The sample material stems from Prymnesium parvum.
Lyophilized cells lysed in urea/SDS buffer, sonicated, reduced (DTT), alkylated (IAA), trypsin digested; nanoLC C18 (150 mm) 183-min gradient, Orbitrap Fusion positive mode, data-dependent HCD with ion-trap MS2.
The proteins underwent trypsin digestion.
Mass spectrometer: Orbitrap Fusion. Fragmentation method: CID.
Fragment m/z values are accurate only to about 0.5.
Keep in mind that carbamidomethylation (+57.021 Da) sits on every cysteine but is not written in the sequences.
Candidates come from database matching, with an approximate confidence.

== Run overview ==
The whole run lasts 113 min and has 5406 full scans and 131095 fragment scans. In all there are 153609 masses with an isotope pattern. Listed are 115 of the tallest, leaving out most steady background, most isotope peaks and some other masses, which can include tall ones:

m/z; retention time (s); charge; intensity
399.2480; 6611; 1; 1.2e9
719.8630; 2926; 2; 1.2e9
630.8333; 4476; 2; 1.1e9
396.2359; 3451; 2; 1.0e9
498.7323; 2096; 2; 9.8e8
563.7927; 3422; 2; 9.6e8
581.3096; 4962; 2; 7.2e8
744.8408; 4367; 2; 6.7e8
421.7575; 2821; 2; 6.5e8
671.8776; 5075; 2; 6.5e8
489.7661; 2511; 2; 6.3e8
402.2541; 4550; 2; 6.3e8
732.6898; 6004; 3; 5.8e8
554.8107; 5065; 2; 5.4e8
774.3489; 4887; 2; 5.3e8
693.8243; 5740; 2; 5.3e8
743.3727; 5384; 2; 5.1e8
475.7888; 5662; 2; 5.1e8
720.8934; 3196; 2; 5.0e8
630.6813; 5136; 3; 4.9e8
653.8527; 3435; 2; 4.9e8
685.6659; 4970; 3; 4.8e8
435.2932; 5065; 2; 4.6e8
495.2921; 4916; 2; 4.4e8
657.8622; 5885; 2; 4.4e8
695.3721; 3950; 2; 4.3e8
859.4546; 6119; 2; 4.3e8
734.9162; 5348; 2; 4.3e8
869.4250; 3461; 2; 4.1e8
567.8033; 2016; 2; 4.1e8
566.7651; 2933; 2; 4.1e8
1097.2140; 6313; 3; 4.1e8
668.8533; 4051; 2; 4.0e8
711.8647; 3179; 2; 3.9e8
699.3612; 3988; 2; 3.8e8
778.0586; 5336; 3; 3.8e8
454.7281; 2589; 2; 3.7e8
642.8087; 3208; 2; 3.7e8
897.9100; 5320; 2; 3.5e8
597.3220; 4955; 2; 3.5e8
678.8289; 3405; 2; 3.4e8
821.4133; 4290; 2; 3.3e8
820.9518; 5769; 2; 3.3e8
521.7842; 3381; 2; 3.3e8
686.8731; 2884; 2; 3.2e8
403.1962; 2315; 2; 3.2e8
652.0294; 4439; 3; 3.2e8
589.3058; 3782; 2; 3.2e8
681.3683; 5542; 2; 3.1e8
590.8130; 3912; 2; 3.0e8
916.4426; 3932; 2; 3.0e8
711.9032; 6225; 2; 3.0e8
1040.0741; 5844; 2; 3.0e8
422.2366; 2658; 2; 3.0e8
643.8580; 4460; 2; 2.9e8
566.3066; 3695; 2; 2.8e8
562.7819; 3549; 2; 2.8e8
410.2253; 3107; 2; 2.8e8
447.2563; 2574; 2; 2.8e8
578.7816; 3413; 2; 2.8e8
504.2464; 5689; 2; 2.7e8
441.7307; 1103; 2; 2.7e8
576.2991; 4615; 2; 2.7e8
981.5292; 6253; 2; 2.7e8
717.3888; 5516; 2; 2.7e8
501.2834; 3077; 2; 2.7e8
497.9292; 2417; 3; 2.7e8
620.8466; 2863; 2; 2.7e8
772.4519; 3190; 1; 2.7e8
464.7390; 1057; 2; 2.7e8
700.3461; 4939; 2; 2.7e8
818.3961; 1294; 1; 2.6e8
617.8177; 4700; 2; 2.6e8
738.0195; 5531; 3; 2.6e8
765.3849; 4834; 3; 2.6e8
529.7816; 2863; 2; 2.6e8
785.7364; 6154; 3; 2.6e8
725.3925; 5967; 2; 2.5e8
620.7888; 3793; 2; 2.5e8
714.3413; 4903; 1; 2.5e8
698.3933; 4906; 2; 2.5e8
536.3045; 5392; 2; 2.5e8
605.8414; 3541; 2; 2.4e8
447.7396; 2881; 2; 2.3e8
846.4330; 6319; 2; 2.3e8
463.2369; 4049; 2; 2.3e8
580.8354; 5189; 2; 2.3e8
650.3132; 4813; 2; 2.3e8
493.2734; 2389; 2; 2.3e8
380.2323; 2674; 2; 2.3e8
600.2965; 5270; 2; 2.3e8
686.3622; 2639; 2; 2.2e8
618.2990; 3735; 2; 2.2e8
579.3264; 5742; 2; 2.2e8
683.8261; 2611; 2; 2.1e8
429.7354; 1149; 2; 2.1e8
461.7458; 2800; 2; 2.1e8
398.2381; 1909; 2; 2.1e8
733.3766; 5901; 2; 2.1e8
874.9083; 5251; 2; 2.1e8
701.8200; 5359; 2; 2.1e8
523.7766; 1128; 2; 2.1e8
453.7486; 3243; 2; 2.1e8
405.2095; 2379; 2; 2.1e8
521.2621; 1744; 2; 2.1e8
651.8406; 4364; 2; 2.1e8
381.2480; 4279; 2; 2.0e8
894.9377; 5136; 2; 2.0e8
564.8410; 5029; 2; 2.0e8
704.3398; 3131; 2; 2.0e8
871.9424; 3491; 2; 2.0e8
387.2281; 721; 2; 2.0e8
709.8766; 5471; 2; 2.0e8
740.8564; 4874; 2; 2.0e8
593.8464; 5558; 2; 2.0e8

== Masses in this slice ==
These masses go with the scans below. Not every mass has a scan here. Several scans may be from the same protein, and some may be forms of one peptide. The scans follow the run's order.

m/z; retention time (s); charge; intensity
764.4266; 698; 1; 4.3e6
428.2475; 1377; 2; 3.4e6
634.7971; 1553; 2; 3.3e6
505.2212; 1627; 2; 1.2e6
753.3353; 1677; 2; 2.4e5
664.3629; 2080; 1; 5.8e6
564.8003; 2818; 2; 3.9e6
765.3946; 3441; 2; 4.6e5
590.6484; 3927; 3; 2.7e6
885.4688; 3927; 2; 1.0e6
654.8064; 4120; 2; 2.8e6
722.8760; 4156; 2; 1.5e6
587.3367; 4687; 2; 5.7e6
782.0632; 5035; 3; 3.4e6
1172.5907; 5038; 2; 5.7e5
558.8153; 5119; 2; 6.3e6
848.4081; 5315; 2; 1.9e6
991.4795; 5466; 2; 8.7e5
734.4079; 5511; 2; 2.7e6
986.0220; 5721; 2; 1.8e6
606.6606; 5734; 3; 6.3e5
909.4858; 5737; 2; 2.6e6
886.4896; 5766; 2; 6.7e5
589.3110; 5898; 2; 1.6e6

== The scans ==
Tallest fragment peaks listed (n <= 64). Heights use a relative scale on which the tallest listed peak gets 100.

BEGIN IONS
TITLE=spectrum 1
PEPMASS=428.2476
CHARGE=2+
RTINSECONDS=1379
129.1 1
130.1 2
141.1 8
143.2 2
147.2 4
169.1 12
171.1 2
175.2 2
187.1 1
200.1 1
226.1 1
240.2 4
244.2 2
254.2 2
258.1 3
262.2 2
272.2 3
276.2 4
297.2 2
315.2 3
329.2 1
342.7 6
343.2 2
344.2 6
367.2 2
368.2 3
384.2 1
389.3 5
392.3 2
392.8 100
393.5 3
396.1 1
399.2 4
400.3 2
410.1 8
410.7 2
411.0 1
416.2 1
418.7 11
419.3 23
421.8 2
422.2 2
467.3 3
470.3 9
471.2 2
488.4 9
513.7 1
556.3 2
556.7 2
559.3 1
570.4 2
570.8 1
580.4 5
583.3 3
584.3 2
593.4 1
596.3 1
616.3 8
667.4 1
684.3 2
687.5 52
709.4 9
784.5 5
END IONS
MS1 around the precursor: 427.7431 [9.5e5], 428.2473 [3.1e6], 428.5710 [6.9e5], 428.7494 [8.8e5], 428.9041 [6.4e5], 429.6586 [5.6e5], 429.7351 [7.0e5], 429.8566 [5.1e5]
Peak assignments: 392.8 = y7 2+, 687.5 = y6, 419.3 = p-H2O 2+, 169.1 = b2, 470.3 = y4-H2O, 709.4 = b7, 488.4 = y4, 141.1 = a2, 616.3 = y5, 344.2 = y6 2+, 389.3 = y3, 784.5 = y7, 580.4 = b6, 240.2 = b3, 147.2 = y1, 276.2 = y2, 467.3 = b5, 368.2 = b4, 258.1 = y2-H2O, 471.2 = y4-H2O iso1
Likeliest peptide: APAQVLEK (confidence 99%)

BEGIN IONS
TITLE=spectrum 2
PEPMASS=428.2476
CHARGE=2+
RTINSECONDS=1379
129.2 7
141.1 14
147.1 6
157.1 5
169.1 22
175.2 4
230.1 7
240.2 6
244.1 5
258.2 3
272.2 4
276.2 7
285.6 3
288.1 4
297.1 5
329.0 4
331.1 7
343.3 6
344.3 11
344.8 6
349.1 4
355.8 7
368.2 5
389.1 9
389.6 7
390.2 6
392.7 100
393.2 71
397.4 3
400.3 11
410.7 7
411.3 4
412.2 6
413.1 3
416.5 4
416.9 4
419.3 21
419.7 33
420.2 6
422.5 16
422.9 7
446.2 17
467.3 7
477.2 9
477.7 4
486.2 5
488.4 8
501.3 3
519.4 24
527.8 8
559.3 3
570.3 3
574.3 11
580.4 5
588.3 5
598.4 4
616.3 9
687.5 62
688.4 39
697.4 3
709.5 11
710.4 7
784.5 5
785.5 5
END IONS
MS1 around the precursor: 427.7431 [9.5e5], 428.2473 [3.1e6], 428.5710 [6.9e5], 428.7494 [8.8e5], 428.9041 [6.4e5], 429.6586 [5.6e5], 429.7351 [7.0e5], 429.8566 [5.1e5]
Same precursor as scan 1 and at about the same time. Recurring here: that scan's y2, y3, y4, y5, y6, y6 2+, y7 and y7 2+.
Peak assignments: 392.7 = y7 2+, 687.5 = y6, 419.7 = p-H2O 2+, 169.1 = b2, 141.1 = a2, 344.3 = y6 2+, 709.5 = b7, 389.1 = y3, 616.3 = y5, 488.4 = y4, 276.2 = y2, 467.3 = b5, 129.2 = y1-H2O, 240.2 = b3, 147.1 = y1, 784.5 = y7, 368.2 = b4, 580.4 = b6, 598.4 = y5-H2O, 258.2 = y2-H2O
Likeliest peptide: APAQVLEK (confidence 99%)

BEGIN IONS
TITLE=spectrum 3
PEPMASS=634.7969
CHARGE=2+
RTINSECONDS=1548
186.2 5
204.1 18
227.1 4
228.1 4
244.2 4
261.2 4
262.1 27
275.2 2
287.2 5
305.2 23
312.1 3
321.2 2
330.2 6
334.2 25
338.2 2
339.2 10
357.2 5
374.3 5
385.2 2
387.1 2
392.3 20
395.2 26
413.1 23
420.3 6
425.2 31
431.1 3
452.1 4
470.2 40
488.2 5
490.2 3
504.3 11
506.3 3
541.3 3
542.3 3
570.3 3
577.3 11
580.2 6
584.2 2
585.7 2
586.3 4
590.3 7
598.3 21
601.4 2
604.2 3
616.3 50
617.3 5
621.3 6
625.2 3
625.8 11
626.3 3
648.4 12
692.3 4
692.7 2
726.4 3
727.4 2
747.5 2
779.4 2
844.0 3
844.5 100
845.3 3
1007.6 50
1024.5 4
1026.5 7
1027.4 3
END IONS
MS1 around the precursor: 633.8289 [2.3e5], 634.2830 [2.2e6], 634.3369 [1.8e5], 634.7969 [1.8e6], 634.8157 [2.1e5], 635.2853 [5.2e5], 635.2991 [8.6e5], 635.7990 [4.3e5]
Peak assignments: 844.5 = y8, 1007.6 = y9, 425.2 = b3, 262.1 = b2, 648.4 = y6, 625.8 = p-H2O 2+, 577.3 = y5, 504.3 = b4-H2O, 621.3 = b5, 374.3 = y7 2+, 692.3 = b6, 244.2 = b2-H2O, 490.2 = y4, 779.4 = b7, 747.5 = y7
Likeliest peptide: TCYPVASQNTK (confidence 99%)

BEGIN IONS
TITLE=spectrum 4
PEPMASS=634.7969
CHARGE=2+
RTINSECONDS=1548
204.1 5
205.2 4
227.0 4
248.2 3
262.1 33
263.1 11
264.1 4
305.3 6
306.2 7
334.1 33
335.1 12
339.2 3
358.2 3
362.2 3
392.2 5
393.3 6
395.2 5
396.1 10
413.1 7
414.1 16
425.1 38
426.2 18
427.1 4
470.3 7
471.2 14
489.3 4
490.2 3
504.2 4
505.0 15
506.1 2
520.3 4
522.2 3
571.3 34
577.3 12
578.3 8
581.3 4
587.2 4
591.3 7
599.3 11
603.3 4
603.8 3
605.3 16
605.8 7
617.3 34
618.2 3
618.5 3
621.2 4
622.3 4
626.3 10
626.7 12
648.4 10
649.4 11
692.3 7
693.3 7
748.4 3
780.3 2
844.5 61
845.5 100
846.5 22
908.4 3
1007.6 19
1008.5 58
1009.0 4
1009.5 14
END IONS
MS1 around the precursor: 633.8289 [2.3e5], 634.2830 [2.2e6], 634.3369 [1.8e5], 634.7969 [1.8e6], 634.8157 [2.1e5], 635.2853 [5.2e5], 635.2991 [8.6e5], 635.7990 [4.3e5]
The same precursor as scan 3 and at about the same time. Recurring here: scan 3's b2, b3, b5, b6, y5, y6, y8 and y9.
Peak assignments: 844.5 = y8, 425.1 = b3, 262.1 = b2, 1007.6 = y9, 577.3 = y5, 648.4 = y6, 692.3 = b6, 603.3 = b5-H2O, 621.2 = b5, 504.2 = b4-H2O, 362.2 = y3, 522.2 = b4, 248.2 = y2
Likeliest peptide: TCYPVASQNTK (confidence 99%)

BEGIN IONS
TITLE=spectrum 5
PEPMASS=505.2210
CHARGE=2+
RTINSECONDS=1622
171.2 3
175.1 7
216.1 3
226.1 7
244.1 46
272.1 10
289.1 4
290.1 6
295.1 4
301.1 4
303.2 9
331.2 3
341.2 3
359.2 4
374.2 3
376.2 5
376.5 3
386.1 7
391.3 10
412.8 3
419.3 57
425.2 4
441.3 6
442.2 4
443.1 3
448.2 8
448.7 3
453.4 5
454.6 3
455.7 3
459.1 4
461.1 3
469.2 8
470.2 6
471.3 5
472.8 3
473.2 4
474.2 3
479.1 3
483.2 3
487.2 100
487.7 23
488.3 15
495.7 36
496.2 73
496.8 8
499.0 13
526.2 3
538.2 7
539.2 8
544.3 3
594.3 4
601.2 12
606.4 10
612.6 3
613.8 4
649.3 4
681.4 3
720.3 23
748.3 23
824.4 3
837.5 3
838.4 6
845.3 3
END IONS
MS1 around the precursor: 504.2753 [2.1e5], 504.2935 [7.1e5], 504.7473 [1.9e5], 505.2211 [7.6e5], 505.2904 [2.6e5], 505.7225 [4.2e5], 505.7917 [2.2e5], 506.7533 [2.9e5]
Peak assignments: 487.2 = b4-H2O or y5-H2O, 496.2 = p-H2O 2+, 244.1 = y2, 720.3 = y7, 748.3 = b7-H2O, 601.2 = b6-H2O, 606.4 = y6, 391.3 = y3, 272.1 = b2-H2O, 448.2 = y4, 226.1 = y2-H2O, 386.1 = b3-H2O, 290.1 = b2, 376.2 = a3, 544.3 = b5-H2O, 845.3 = b8-H2O, 374.2 = y3-NH3
Likeliest peptide: ECNTGGFPK (confidence 80%)

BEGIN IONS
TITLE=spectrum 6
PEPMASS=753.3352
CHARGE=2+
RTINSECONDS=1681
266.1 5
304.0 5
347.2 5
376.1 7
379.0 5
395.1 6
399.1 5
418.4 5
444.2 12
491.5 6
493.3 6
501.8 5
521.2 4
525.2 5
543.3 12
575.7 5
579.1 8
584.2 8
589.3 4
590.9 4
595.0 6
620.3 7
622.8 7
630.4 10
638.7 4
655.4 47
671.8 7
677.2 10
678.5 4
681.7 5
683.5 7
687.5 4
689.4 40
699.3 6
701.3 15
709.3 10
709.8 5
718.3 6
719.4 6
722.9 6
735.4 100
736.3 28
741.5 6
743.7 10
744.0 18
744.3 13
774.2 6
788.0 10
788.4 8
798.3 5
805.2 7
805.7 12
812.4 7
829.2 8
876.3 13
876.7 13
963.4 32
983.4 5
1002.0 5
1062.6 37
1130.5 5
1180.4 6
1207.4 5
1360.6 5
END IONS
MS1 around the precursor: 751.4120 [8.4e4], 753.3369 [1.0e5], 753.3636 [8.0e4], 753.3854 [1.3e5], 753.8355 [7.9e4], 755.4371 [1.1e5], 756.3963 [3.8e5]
Peak assignments: 1062.6 = y10, 963.4 = y9, 701.3 = b8, 876.3 = y8, 744.3 = p-H2O 2+, 543.3 = b6, 444.2 = b5, 677.2 = y6, 630.4 = b7, 788.4 = y7-NH3, 683.5 = b8-H2O, 376.1 = y3, 805.2 = y7, 812.4 = b9-NH3, 525.2 = b6-H2O, 1130.5 = b12, 589.3 = y5-NH3
Likeliest peptide: SGAEVVSAQADDDNK (confidence 99%)

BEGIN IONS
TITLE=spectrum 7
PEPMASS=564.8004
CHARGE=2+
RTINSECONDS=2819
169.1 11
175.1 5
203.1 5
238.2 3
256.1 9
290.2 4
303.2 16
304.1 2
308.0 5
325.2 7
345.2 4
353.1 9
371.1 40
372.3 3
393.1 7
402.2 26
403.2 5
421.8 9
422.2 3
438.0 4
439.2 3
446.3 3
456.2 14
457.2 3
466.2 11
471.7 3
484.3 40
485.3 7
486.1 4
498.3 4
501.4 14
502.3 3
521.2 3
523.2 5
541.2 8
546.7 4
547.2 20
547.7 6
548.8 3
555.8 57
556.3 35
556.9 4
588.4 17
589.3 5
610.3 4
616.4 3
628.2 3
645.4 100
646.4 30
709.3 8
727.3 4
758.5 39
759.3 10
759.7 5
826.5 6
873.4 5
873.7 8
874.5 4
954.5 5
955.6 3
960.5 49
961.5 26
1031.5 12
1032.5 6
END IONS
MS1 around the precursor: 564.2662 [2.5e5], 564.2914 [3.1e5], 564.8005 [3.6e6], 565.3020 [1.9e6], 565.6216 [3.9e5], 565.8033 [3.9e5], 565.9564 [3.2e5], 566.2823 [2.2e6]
Peak assignments: 645.4 = y6, 555.8 = p-H2O 2+, 960.5 = y9, 371.1 = b4, 484.3 = b5, 758.5 = y7, 646.4 = y6 iso1, 402.2 = y3, 961.5 = y9 iso1, 588.4 = y5, 303.2 = y2, 501.4 = y4, 456.2 = a5, 1031.5 = y10, 169.1 = b2, 466.2 = b5-H2O, 759.3 = y7 iso1, 256.1 = b3, 353.1 = b4-H2O, 709.3 = b8-H2O, 541.2 = b6, 485.3 = b5 iso1, 826.5 = b9, 1032.5 = y10 iso1, 523.2 = b6-H2O, 175.1 = y1, 589.3 = y5 iso1, 954.5 = b10, 403.2 = y3 iso1, 610.3 = b7-H2O, 727.3 = b8, 502.3 = y4 iso1, 628.2 = b7, 238.2 = b3-H2O, 372.3 = b4 iso1, 955.6 = b10 iso1
Likeliest peptide: PASDLGSVVQR (confidence 99%)

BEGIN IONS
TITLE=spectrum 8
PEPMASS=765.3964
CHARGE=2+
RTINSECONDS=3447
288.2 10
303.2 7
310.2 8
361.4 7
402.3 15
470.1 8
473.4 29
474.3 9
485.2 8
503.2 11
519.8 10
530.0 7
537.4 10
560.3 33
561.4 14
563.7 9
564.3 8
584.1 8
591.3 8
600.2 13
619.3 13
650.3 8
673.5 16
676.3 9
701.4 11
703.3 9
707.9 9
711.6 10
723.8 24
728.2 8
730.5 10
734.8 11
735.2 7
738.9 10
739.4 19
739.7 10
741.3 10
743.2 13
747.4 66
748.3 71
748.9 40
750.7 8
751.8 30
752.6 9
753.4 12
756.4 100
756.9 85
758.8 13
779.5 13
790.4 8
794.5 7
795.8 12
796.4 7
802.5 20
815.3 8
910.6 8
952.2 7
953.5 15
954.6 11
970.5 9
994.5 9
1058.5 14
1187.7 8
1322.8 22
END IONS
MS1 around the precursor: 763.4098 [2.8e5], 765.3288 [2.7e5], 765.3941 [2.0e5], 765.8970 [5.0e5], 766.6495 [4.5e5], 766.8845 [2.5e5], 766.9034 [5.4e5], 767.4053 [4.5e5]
Peak assignments: 756.4 = p-H2O 2+, 560.3 = y5, 473.4 = y4, 802.5 = y7, 673.5 = y6, 953.5 = b8-NH3, 402.3 = y3, 561.4 = y5 iso1, 1058.5 = y9, 600.2 = b5, 701.4 = y12 2+, 954.6 = b8-NH3 iso1, 474.3 = y4 iso1, 970.5 = b8, 728.2 = b6, 1187.7 = y10, 530.0 = y9 2+, 303.2 = y2
Likeliest peptide: QLTEQQELSAVQR (confidence 99%)

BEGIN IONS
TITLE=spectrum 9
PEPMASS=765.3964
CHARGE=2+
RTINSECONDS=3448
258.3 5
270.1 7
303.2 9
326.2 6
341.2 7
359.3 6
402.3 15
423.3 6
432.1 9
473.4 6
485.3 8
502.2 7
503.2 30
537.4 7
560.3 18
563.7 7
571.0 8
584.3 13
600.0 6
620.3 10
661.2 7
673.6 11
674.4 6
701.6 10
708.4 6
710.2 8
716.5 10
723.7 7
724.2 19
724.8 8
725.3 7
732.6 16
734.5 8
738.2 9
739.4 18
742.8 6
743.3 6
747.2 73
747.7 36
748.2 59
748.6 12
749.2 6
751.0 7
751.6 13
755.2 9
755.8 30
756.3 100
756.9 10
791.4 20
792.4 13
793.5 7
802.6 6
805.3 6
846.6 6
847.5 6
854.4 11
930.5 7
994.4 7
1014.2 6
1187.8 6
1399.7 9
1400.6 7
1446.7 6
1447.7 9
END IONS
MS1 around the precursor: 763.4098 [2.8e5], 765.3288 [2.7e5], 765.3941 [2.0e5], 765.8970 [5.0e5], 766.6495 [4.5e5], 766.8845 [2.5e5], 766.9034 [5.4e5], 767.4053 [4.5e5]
Same precursor as scan 8 and at about the same time. The peaks in common include scan 8's y2, y3, y4, y5, y6, y7, y10 and y12 2+.
Peak assignments: 756.3 = p-H2O 2+, 560.3 = y5, 402.3 = y3, 673.6 = y6, 701.6 = y12 2+, 303.2 = y2, 710.2 = b6-H2O, 930.5 = y8, 674.4 = y6 iso1, 1187.8 = y10, 326.2 = b3-NH3, 473.4 = y4, 802.6 = y7
Likeliest peptide: QLTEQQELSAVQR (confidence 99%)

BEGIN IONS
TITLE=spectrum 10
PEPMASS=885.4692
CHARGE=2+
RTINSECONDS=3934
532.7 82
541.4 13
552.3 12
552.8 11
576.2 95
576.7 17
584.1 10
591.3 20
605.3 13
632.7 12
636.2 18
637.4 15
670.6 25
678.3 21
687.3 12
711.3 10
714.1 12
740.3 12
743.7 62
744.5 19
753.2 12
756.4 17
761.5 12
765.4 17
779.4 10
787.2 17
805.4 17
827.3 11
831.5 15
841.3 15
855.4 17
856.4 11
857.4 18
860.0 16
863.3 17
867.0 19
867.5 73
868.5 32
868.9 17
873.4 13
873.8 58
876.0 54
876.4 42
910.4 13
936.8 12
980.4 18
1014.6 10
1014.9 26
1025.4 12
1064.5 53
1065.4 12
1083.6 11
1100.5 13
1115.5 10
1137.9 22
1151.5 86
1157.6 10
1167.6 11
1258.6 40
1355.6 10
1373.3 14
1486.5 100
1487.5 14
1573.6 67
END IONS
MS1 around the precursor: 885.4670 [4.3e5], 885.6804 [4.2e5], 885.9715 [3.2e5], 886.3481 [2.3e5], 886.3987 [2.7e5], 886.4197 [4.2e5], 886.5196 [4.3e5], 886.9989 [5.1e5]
Peak assignments: 876.0 = p-H2O 2+, 1258.6 = y12, 1014.9 = y10, 670.6 = y6, 756.4 = b7, 1100.5 = b11, 1083.6 = b11-NH3
Likeliest peptide: AAQLKEDSAADLATIPR (confidence 90%)

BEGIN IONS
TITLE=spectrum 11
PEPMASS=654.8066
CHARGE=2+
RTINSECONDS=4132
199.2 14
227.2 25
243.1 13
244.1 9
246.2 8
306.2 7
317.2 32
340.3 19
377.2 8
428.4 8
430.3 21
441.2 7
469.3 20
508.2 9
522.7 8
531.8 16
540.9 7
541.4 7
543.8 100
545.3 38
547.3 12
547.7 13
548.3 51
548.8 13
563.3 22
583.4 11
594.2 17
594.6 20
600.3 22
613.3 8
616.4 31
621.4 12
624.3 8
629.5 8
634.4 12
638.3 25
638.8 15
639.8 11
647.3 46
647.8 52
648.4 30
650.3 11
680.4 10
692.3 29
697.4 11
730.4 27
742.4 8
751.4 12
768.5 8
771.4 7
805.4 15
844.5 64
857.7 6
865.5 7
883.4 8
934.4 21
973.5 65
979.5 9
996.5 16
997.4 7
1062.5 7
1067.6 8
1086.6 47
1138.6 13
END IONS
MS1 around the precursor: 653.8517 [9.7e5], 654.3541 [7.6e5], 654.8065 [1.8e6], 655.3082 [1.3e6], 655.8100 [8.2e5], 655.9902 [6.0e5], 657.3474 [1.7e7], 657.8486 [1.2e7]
Peak assignments: nothing assigned
Likeliest peptide: none found

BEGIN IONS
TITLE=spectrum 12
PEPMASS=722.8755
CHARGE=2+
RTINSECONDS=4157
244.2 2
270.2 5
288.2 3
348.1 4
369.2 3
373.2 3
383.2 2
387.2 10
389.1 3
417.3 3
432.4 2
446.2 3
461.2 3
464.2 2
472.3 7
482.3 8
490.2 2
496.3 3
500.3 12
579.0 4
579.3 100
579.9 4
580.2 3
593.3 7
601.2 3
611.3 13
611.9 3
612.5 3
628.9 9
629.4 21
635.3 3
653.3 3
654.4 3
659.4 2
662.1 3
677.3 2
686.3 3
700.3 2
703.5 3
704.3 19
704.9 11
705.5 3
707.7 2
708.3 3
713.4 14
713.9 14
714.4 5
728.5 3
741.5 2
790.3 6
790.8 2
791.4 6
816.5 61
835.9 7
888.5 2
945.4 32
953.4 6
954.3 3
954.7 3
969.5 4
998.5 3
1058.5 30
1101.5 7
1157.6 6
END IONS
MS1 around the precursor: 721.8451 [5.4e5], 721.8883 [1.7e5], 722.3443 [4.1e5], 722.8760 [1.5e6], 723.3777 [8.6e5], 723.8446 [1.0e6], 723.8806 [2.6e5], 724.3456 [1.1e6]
Peak assignments: 579.3 = y11 2+, 816.5 = y8, 945.4 = y9, 1058.5 = y10, 629.4 = b6, 713.9 = p-H2O 2+, 611.3 = b6-H2O, 500.3 = b5, 387.2 = b4, 628.9 = y12 2+, 482.3 = b5-H2O, 472.3 = a5, 1157.6 = y11, 270.2 = b3-H2O, 708.3 = b7-H2O, 369.2 = b4-H2O, 288.2 = b3, 244.2 = y2-H2O
Likeliest peptide: STVVLEPDATLGDK (confidence 90%)

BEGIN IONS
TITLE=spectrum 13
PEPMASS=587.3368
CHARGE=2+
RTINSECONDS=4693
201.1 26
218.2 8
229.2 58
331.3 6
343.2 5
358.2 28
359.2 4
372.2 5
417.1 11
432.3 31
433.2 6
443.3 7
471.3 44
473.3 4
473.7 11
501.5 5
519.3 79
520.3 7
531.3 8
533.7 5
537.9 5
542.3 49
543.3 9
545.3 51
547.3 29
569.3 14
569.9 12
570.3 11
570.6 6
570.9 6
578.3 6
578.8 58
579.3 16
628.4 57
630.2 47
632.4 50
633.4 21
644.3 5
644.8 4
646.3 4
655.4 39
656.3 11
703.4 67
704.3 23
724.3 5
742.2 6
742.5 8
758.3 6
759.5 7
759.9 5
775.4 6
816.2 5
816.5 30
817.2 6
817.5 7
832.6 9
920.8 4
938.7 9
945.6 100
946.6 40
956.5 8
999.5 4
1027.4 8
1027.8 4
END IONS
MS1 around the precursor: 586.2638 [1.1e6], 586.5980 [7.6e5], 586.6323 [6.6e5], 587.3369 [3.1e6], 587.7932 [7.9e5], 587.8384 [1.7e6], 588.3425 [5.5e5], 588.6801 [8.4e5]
Peak assignments: 945.6 = y9, 519.3 = y5, 703.4 = y7, 229.2 = b2, 578.8 = p-H2O 2+, 632.4 = y6, 542.3 = b5, 471.3 = b4, 946.6 = y9 iso1, 655.4 = b6, 432.3 = y4, 816.5 = y8, 358.2 = b3, 201.1 = a2 or y2-NH3, 704.3 = y7 iso1, 633.4 = y6 iso1, 656.3 = b6 iso1, 543.3 = b5 iso1, 938.7 = b9-H2O, 1027.4 = b10, 218.2 = y2, 742.5 = b7, 956.5 = b9, 520.3 = y5 iso1, 443.3 = a4, 331.3 = y3, 433.2 = y4 iso1, 724.3 = b7-H2O, 537.9 = y10 2+, 473.3 = y9 2+, 359.2 = b3 iso1
Likeliest peptide: VEELALSTLAK (confidence 99%)

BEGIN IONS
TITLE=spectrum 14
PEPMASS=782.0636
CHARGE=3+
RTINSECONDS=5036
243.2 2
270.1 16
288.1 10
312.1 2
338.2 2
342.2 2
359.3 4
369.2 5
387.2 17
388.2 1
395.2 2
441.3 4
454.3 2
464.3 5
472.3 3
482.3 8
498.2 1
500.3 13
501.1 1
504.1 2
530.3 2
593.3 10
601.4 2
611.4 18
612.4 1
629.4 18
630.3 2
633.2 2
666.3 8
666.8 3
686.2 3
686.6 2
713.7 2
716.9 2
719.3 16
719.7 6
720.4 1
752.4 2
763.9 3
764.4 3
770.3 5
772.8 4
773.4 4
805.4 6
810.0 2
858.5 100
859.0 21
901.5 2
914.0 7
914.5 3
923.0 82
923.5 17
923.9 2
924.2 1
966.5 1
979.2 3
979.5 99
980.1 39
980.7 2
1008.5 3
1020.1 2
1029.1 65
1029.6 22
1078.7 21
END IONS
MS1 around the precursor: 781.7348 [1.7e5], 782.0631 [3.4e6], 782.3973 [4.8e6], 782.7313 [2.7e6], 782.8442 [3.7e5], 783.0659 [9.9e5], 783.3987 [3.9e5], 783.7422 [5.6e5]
Relative to scan 12, this peptide measures about 899.43 Da heavier. Shared peaks include scan 12's b3, b4, b5 and b6. Shifted by that mass, divided by the ion's charge: scan 12's y11 2+ to 1029.1 (y19 2+ here), y12 2+ to 1078.7 (y20 2+ here).
Peak assignments: 858.5 = y16 2+, 979.5 = y18 2+, 923.0 = y17 2+, 1029.1 = y19 2+, 1078.7 = y20 2+, 629.4 = b6, 611.4 = b6-H2O, 387.2 = b4, 270.1 = b3-H2O, 500.3 = b5, 288.1 = b3, 482.3 = b5-H2O, 666.3 = y12 2+, 914.0 = y17-H2O 2+, 805.4 = y7, 770.3 = b15 2+, 369.2 = b4-H2O, 359.3 = a4, 810.0 = y15 2+, 752.4 = y14 2+, 630.3 = b6 iso1, 612.4 = b6-H2O iso1, 388.2 = b4 iso1
Likeliest peptide: STVVLEPDATLGDKITAEEEAR (confidence 99%)

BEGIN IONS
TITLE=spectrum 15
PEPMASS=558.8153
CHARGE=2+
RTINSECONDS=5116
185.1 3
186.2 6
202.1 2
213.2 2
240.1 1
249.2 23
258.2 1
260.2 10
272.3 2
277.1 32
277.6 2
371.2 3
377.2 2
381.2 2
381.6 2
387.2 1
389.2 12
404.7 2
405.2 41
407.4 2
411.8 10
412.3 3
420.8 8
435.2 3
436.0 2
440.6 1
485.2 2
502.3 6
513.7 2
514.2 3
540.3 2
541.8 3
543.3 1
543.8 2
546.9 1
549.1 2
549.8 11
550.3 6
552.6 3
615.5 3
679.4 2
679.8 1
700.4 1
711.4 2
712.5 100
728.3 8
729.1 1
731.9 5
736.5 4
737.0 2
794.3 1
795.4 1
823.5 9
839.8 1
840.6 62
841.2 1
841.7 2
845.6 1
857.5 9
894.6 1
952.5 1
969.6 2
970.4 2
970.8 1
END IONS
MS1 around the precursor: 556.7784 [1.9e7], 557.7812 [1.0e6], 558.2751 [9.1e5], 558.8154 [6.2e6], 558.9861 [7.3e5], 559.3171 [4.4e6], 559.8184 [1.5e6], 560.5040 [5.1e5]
Peak assignments: 712.5 = y6, 840.6 = y7, 405.2 = b3, 277.1 = b2, 249.2 = a2, 389.2 = y3, 549.8 = p-H2O 2+, 411.8 = y7-H2O 2+, 260.2 = y2, 823.5 = y7-NH3, 857.5 = b7, 728.3 = b6, 420.8 = y7 2+, 615.5 = y5, 371.2 = y3-H2O, 711.4 = b6-NH3, 970.4 = b8
Likeliest peptide: FEQPLLELK (confidence 99%)

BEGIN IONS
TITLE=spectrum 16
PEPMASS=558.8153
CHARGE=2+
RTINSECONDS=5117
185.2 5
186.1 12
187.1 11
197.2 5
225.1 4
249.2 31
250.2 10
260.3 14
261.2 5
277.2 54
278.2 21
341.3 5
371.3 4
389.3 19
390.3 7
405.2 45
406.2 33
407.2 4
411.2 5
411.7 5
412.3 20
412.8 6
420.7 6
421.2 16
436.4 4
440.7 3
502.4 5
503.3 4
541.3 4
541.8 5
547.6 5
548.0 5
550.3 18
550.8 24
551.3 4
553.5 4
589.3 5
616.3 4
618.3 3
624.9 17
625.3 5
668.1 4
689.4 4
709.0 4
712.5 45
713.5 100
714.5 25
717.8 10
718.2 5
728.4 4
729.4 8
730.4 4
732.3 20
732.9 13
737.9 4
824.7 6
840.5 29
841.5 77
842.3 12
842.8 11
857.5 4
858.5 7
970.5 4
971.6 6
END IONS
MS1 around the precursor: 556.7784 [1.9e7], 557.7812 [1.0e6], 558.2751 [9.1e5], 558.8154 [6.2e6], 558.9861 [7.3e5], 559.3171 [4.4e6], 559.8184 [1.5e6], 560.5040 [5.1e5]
Same precursor as scan 15 and at about the same time. The peaks in common include scan 15's b3, b6, b7, b8, y2, y3, y6 and y7.
Peak assignments: 277.2 = b2, 712.5 = y6, 405.2 = b3, 249.2 = a2, 840.5 = y7, 389.3 = y3, 260.3 = y2, 857.5 = b7, 371.3 = y3-H2O, 970.5 = b8, 728.4 = b6
Likeliest peptide: FEQPLLELK (confidence 99%)

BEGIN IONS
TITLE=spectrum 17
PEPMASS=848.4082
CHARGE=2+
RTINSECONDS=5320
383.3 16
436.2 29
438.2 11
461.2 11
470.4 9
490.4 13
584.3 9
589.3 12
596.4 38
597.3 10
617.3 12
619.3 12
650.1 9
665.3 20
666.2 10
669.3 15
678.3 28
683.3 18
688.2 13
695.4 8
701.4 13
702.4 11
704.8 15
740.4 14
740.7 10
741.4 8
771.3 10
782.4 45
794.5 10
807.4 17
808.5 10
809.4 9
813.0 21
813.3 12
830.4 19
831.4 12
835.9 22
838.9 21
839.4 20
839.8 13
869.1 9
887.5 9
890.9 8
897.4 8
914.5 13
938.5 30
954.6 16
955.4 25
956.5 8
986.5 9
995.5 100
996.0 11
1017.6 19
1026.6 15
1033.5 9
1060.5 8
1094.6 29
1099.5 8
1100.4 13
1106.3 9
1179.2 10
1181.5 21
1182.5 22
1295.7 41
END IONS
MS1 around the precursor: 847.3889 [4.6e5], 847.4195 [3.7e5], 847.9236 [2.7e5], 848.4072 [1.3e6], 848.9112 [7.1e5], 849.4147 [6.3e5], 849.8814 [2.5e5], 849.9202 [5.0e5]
Peak assignments: 995.5 = y9, 782.4 = y6, 1295.7 = y12, 938.5 = y8, 1094.6 = y10, 1181.5 = y11, 839.4 = p-H2O 2+, 683.3 = b7-H2O, 704.8 = y13 2+, 740.4 = b8-H2O, 490.4 = y4, 701.4 = b7, 914.5 = b10, 619.3 = y5, 584.3 = b6-H2O, 1060.5 = b11-NH3, 897.4 = b10-NH3
Likeliest peptide: DATINSVGGVYESLDR (confidence 99%)

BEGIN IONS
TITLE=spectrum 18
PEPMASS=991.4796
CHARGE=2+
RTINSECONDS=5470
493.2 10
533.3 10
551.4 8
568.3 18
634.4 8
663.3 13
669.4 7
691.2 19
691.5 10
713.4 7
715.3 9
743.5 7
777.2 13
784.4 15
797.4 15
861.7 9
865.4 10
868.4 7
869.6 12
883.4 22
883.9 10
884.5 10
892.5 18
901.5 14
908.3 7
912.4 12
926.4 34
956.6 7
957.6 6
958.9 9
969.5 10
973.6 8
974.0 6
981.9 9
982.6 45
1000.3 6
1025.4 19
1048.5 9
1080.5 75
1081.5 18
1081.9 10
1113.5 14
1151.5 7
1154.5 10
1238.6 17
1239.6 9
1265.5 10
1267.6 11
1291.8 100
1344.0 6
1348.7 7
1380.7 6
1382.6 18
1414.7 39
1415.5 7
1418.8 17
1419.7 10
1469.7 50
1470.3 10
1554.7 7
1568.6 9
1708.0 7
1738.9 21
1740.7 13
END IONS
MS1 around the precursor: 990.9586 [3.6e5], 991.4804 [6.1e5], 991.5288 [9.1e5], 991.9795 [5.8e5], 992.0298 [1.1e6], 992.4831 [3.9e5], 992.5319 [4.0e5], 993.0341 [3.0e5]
Peak assignments: 1469.7 = y13, 982.6 = p-H2O 2+, 926.4 = y8, 1025.4 = y9, 1382.6 = y12, 797.4 = y7, 1740.7 = y16, 1267.6 = y11, 1154.5 = y10, 533.3 = y5, 715.3 = b7, 908.3 = y8-H2O, 1348.7 = b12, 1708.0 = b15
Likeliest peptide: LQTAVSDLEVEYTEEAGK (confidence 99%)

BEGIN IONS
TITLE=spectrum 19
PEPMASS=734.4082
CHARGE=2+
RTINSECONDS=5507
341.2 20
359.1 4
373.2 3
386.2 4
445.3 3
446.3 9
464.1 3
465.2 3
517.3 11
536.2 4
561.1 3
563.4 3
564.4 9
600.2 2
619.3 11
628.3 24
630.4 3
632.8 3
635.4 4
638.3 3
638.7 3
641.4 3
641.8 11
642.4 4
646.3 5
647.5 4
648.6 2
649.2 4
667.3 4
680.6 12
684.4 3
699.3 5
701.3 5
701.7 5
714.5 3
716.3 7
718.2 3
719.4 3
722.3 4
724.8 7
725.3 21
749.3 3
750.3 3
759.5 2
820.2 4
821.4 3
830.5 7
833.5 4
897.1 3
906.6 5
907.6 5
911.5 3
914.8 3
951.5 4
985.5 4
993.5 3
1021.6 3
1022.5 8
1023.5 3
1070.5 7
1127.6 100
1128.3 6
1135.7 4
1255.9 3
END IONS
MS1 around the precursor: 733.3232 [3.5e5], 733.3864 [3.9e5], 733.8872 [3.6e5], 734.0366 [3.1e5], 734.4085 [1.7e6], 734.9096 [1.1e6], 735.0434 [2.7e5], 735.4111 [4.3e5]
Peak assignments: 1127.6 = y11, 628.3 = y12 2+, 725.3 = p-H2O 2+, 341.2 = b3, 619.3 = y12-H2O 2+, 517.3 = y5, 446.3 = y4, 564.4 = y11 2+, 1022.5 = b10, 830.5 = y8, 951.5 = b9, 638.3 = b6, 1023.5 = b10 iso1, 630.4 = y6, 684.4 = y7-NH3
Likeliest peptide: VLQPEAEAIASLAR (confidence 99%)

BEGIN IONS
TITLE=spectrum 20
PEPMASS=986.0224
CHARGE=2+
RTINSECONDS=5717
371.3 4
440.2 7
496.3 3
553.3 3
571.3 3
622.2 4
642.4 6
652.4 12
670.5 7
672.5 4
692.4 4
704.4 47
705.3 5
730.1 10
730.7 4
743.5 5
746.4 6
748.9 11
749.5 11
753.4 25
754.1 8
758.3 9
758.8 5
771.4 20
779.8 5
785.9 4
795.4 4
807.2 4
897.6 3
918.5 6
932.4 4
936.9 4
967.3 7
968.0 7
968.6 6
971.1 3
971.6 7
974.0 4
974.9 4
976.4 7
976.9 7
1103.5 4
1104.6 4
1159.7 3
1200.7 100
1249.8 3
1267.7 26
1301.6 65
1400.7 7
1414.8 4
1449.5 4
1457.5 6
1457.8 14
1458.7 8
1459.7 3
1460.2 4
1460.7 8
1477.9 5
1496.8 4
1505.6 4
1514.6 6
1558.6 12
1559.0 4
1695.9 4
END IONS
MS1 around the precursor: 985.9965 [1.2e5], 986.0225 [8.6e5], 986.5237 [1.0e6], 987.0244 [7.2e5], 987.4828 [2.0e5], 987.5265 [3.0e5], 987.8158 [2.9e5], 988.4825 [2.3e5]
Peak assignments: 1200.7 = y11, 1301.6 = y12, 704.4 = y6, 1267.7 = b13, 753.4 = b8-H2O, 771.4 = b8, 1457.8 = y14, 652.4 = b7-H2O, 1558.6 = y15, 1460.7 = b15-NH3, 1458.7 = y14 iso1, 1400.7 = y13, 670.5 = b7, 918.5 = y8, 642.4 = a7, 743.5 = a8, 1477.9 = b15, 705.3 = y6 iso1, 1103.5 = y10, 1695.9 = b17, 1104.6 = y10 iso1, 571.3 = b6, 553.3 = b6-H2O, 496.3 = b5-H2O, 1249.8 = b13-H2O, 897.6 = a10
Likeliest peptide: LSLVTGVTPGQDVPLSMEK (confidence 99%)

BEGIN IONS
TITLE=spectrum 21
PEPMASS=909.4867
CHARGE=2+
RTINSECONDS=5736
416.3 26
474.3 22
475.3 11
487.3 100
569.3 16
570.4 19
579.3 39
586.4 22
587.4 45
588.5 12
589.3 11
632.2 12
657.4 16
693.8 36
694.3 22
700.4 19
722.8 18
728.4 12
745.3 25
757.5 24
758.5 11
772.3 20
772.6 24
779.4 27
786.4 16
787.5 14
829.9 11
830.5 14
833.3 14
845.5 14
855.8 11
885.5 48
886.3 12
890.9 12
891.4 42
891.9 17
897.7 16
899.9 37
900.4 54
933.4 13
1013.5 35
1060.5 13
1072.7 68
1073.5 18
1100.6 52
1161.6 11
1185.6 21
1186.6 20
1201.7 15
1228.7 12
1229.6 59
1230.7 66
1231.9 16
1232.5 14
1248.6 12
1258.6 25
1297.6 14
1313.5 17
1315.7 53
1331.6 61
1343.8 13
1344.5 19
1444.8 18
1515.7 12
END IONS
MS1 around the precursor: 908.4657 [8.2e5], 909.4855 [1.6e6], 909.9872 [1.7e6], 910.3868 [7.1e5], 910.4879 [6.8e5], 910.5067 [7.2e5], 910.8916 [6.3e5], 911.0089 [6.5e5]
Peak assignments: 487.3 = y4, 1331.6 = b13, 900.4 = p-H2O 2+, 1315.7 = y13, 1100.6 = y10, 885.5 = y8, 1013.5 = y9, 779.4 = y15 2+, 416.3 = y3, 1258.6 = y12, 772.6 = y7, 586.4 = y5, 700.4 = b7-H2O, 1444.8 = y14, 722.8 = y14 2+, 657.4 = y6, 1201.7 = y11, 1232.5 = b12, 933.4 = b9, 886.3 = y8 iso1, 1515.7 = b15, 1161.6 = b11
Likeliest peptide: LFIEGGTSQLDAVALQR (confidence 99%)

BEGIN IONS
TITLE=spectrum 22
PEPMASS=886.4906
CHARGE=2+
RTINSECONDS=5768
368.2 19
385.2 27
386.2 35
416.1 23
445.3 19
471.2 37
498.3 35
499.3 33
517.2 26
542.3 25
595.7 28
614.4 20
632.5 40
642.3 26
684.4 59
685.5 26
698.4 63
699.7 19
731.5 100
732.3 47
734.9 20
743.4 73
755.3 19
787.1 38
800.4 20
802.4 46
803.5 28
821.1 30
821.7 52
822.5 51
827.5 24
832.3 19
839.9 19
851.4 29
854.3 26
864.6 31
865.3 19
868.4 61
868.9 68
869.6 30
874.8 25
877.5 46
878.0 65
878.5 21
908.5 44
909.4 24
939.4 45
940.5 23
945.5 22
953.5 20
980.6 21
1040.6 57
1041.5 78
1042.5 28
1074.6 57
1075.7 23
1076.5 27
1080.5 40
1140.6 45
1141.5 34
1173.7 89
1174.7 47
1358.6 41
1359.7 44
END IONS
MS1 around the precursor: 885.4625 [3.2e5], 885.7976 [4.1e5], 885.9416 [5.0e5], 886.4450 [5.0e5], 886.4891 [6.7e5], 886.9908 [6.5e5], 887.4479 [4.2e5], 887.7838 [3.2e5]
Against scan 13, the neutral mass is about 598.31 Da heavier. Recurring here: scan 13's y6 and y9. Shifted by that mass: that scan's b2 to 827.5 (b8 here), b5 to 1140.6 (b11 here).
Peak assignments: 1173.7 = y11, 698.4 = b7, 1074.6 = y10, 1174.7 = y11 iso1, 877.5 = p-H2O 2+, 1140.6 = b11, 1358.6 = y13, 632.5 = y6, 471.2 = b5, 386.2 = a4, 1141.5 = b11 iso1, 851.4 = y16 2+, 827.5 = b8, 1075.7 = y10 iso1, 945.5 = y9, 614.4 = y6-H2O
Likeliest peptide: AENVGKVEELALSTLAK (confidence 90%)

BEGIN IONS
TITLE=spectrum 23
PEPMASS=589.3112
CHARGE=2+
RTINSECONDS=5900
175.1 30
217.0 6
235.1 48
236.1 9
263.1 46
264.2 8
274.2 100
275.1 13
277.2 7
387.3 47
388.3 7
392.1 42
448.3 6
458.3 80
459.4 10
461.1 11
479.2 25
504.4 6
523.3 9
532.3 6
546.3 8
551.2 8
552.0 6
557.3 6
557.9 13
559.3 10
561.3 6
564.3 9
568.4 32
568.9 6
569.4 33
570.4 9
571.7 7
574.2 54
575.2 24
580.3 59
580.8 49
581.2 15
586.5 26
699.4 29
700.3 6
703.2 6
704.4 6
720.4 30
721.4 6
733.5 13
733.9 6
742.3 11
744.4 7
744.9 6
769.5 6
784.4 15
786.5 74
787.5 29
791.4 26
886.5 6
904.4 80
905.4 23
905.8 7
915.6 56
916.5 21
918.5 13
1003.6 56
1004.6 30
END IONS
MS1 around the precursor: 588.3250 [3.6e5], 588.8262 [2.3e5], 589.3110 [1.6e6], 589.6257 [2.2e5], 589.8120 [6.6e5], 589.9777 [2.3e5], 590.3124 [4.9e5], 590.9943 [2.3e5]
Peak assignments: 274.2 = y2, 458.3 = y4, 904.4 = b8, 786.5 = y7, 580.3 = p-H2O 2+, 1003.6 = b9, 915.6 = y8, 574.2 = b5-H2O, 235.1 = a2, 387.3 = y3, 263.1 = b2, 392.1 = b3, 720.4 = b6, 175.1 = y1, 1004.6 = b9 iso1, 787.5 = y7 iso1, 699.4 = y6, 586.5 = y5, 791.4 = b7, 479.2 = b4, 575.2 = b5-H2O iso1, 905.4 = b8 iso1, 916.5 = y8 iso1, 461.1 = b4-H2O, 459.4 = y4 iso1, 564.3 = a5, 388.3 = y3 iso1, 886.5 = b8-H2O, 700.3 = y6 iso1, 769.5 = y7-NH3, 721.4 = b6 iso1
Likeliest peptide: DFESLQALVR (confidence 99%)

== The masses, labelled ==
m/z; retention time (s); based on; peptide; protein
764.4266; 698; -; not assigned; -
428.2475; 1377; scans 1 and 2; APAQVLEK; valine--tRNA ligase (A0AB34IJ22)
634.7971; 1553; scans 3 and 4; TCYPVASQNTK; Peptidase M16C associated domain-containing protein (A0AB34K3E1)
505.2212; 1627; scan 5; ECNTGGFPK (uncertain); Peptidase M16C associated domain-containing protein (A0AB34K3E1), if the peptide is right
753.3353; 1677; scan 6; SGAEVVSAQADDDNK; Peptidase M16C associated domain-containing protein (A0AB34K3E1)
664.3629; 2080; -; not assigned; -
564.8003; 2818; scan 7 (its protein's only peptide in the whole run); PASDLGSVVQR; Uncharacterized protein (A0AB34K2B1) (rests on one peptide)
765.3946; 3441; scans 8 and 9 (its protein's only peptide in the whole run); QLTEQQELSAVQR; Nitroreductase domain-containing protein (A0AB34JCU5) (rests on one peptide)
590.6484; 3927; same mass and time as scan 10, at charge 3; AAQLKEDSAADLATIPR; Peptidase M16C associated domain-containing protein (A0AB34K3E1)
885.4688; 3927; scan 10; AAQLKEDSAADLATIPR; Peptidase M16C associated domain-containing protein (A0AB34K3E1)
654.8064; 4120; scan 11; not assigned; -
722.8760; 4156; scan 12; STVVLEPDATLGDK; Peptidase M16C associated domain-containing protein (A0AB34K3E1)
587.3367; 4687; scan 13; VEELALSTLAK; Peptidase M16C associated domain-containing protein (A0AB34K3E1)
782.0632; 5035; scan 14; STVVLEPDATLGDKITAEEEAR; Peptidase M16C associated domain-containing protein (A0AB34K3E1)
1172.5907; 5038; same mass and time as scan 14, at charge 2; STVVLEPDATLGDKITAEEEAR; Peptidase M16C associated domain-containing protein (A0AB34K3E1)
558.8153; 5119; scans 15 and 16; FEQPLLELK; Peptidase M16C associated domain-containing protein (A0AB34K3E1)
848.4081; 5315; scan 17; DATINSVGGVYESLDR; valine--tRNA ligase (A0AB34IJ22)
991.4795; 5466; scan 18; LQTAVSDLEVEYTEEAGK; valine--tRNA ligase (A0AB34IJ22)
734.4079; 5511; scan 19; VLQPEAEAIASLAR; valine--tRNA ligase (A0AB34IJ22)
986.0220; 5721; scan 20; LSLVTGVTPGQDVPLSMEK; valine--tRNA ligase (A0AB34IJ22)
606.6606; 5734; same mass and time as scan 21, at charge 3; LFIEGGTSQLDAVALQR; Peptidase M16C associated domain-containing protein (A0AB34K3E1)
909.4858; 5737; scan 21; LFIEGGTSQLDAVALQR; Peptidase M16C associated domain-containing protein (A0AB34K3E1)
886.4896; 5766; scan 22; AENVGKVEELALSTLAK; Peptidase M16C associated domain-containing protein (A0AB34K3E1)
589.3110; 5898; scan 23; DFESLQALVR; valine--tRNA ligase (A0AB34IJ22)

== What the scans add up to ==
- Scans 1, 2, 17, 18, 19, 20 and 23: 6 peptides of valine--tRNA ligase (AB1Y20_012672, A0AB34IJ22). These scans cover residues 271-288, 390-405, 644-662, 833-842, 872-885 and 960-967 of its 992 residues.
- Scans 3, 4, 6, 10, 12, 13, 14, 15, 16, 21 and 22: 9 peptides of Peptidase M16C associated domain-containing protein (AB1Y20_010073, A0AB34K3E1). These scans cover residues 90-104, 162-172, 410-426, 487-495, 520-541, 566-582 and 644-660 of its 1050 residues. Scan 5 may belong here too.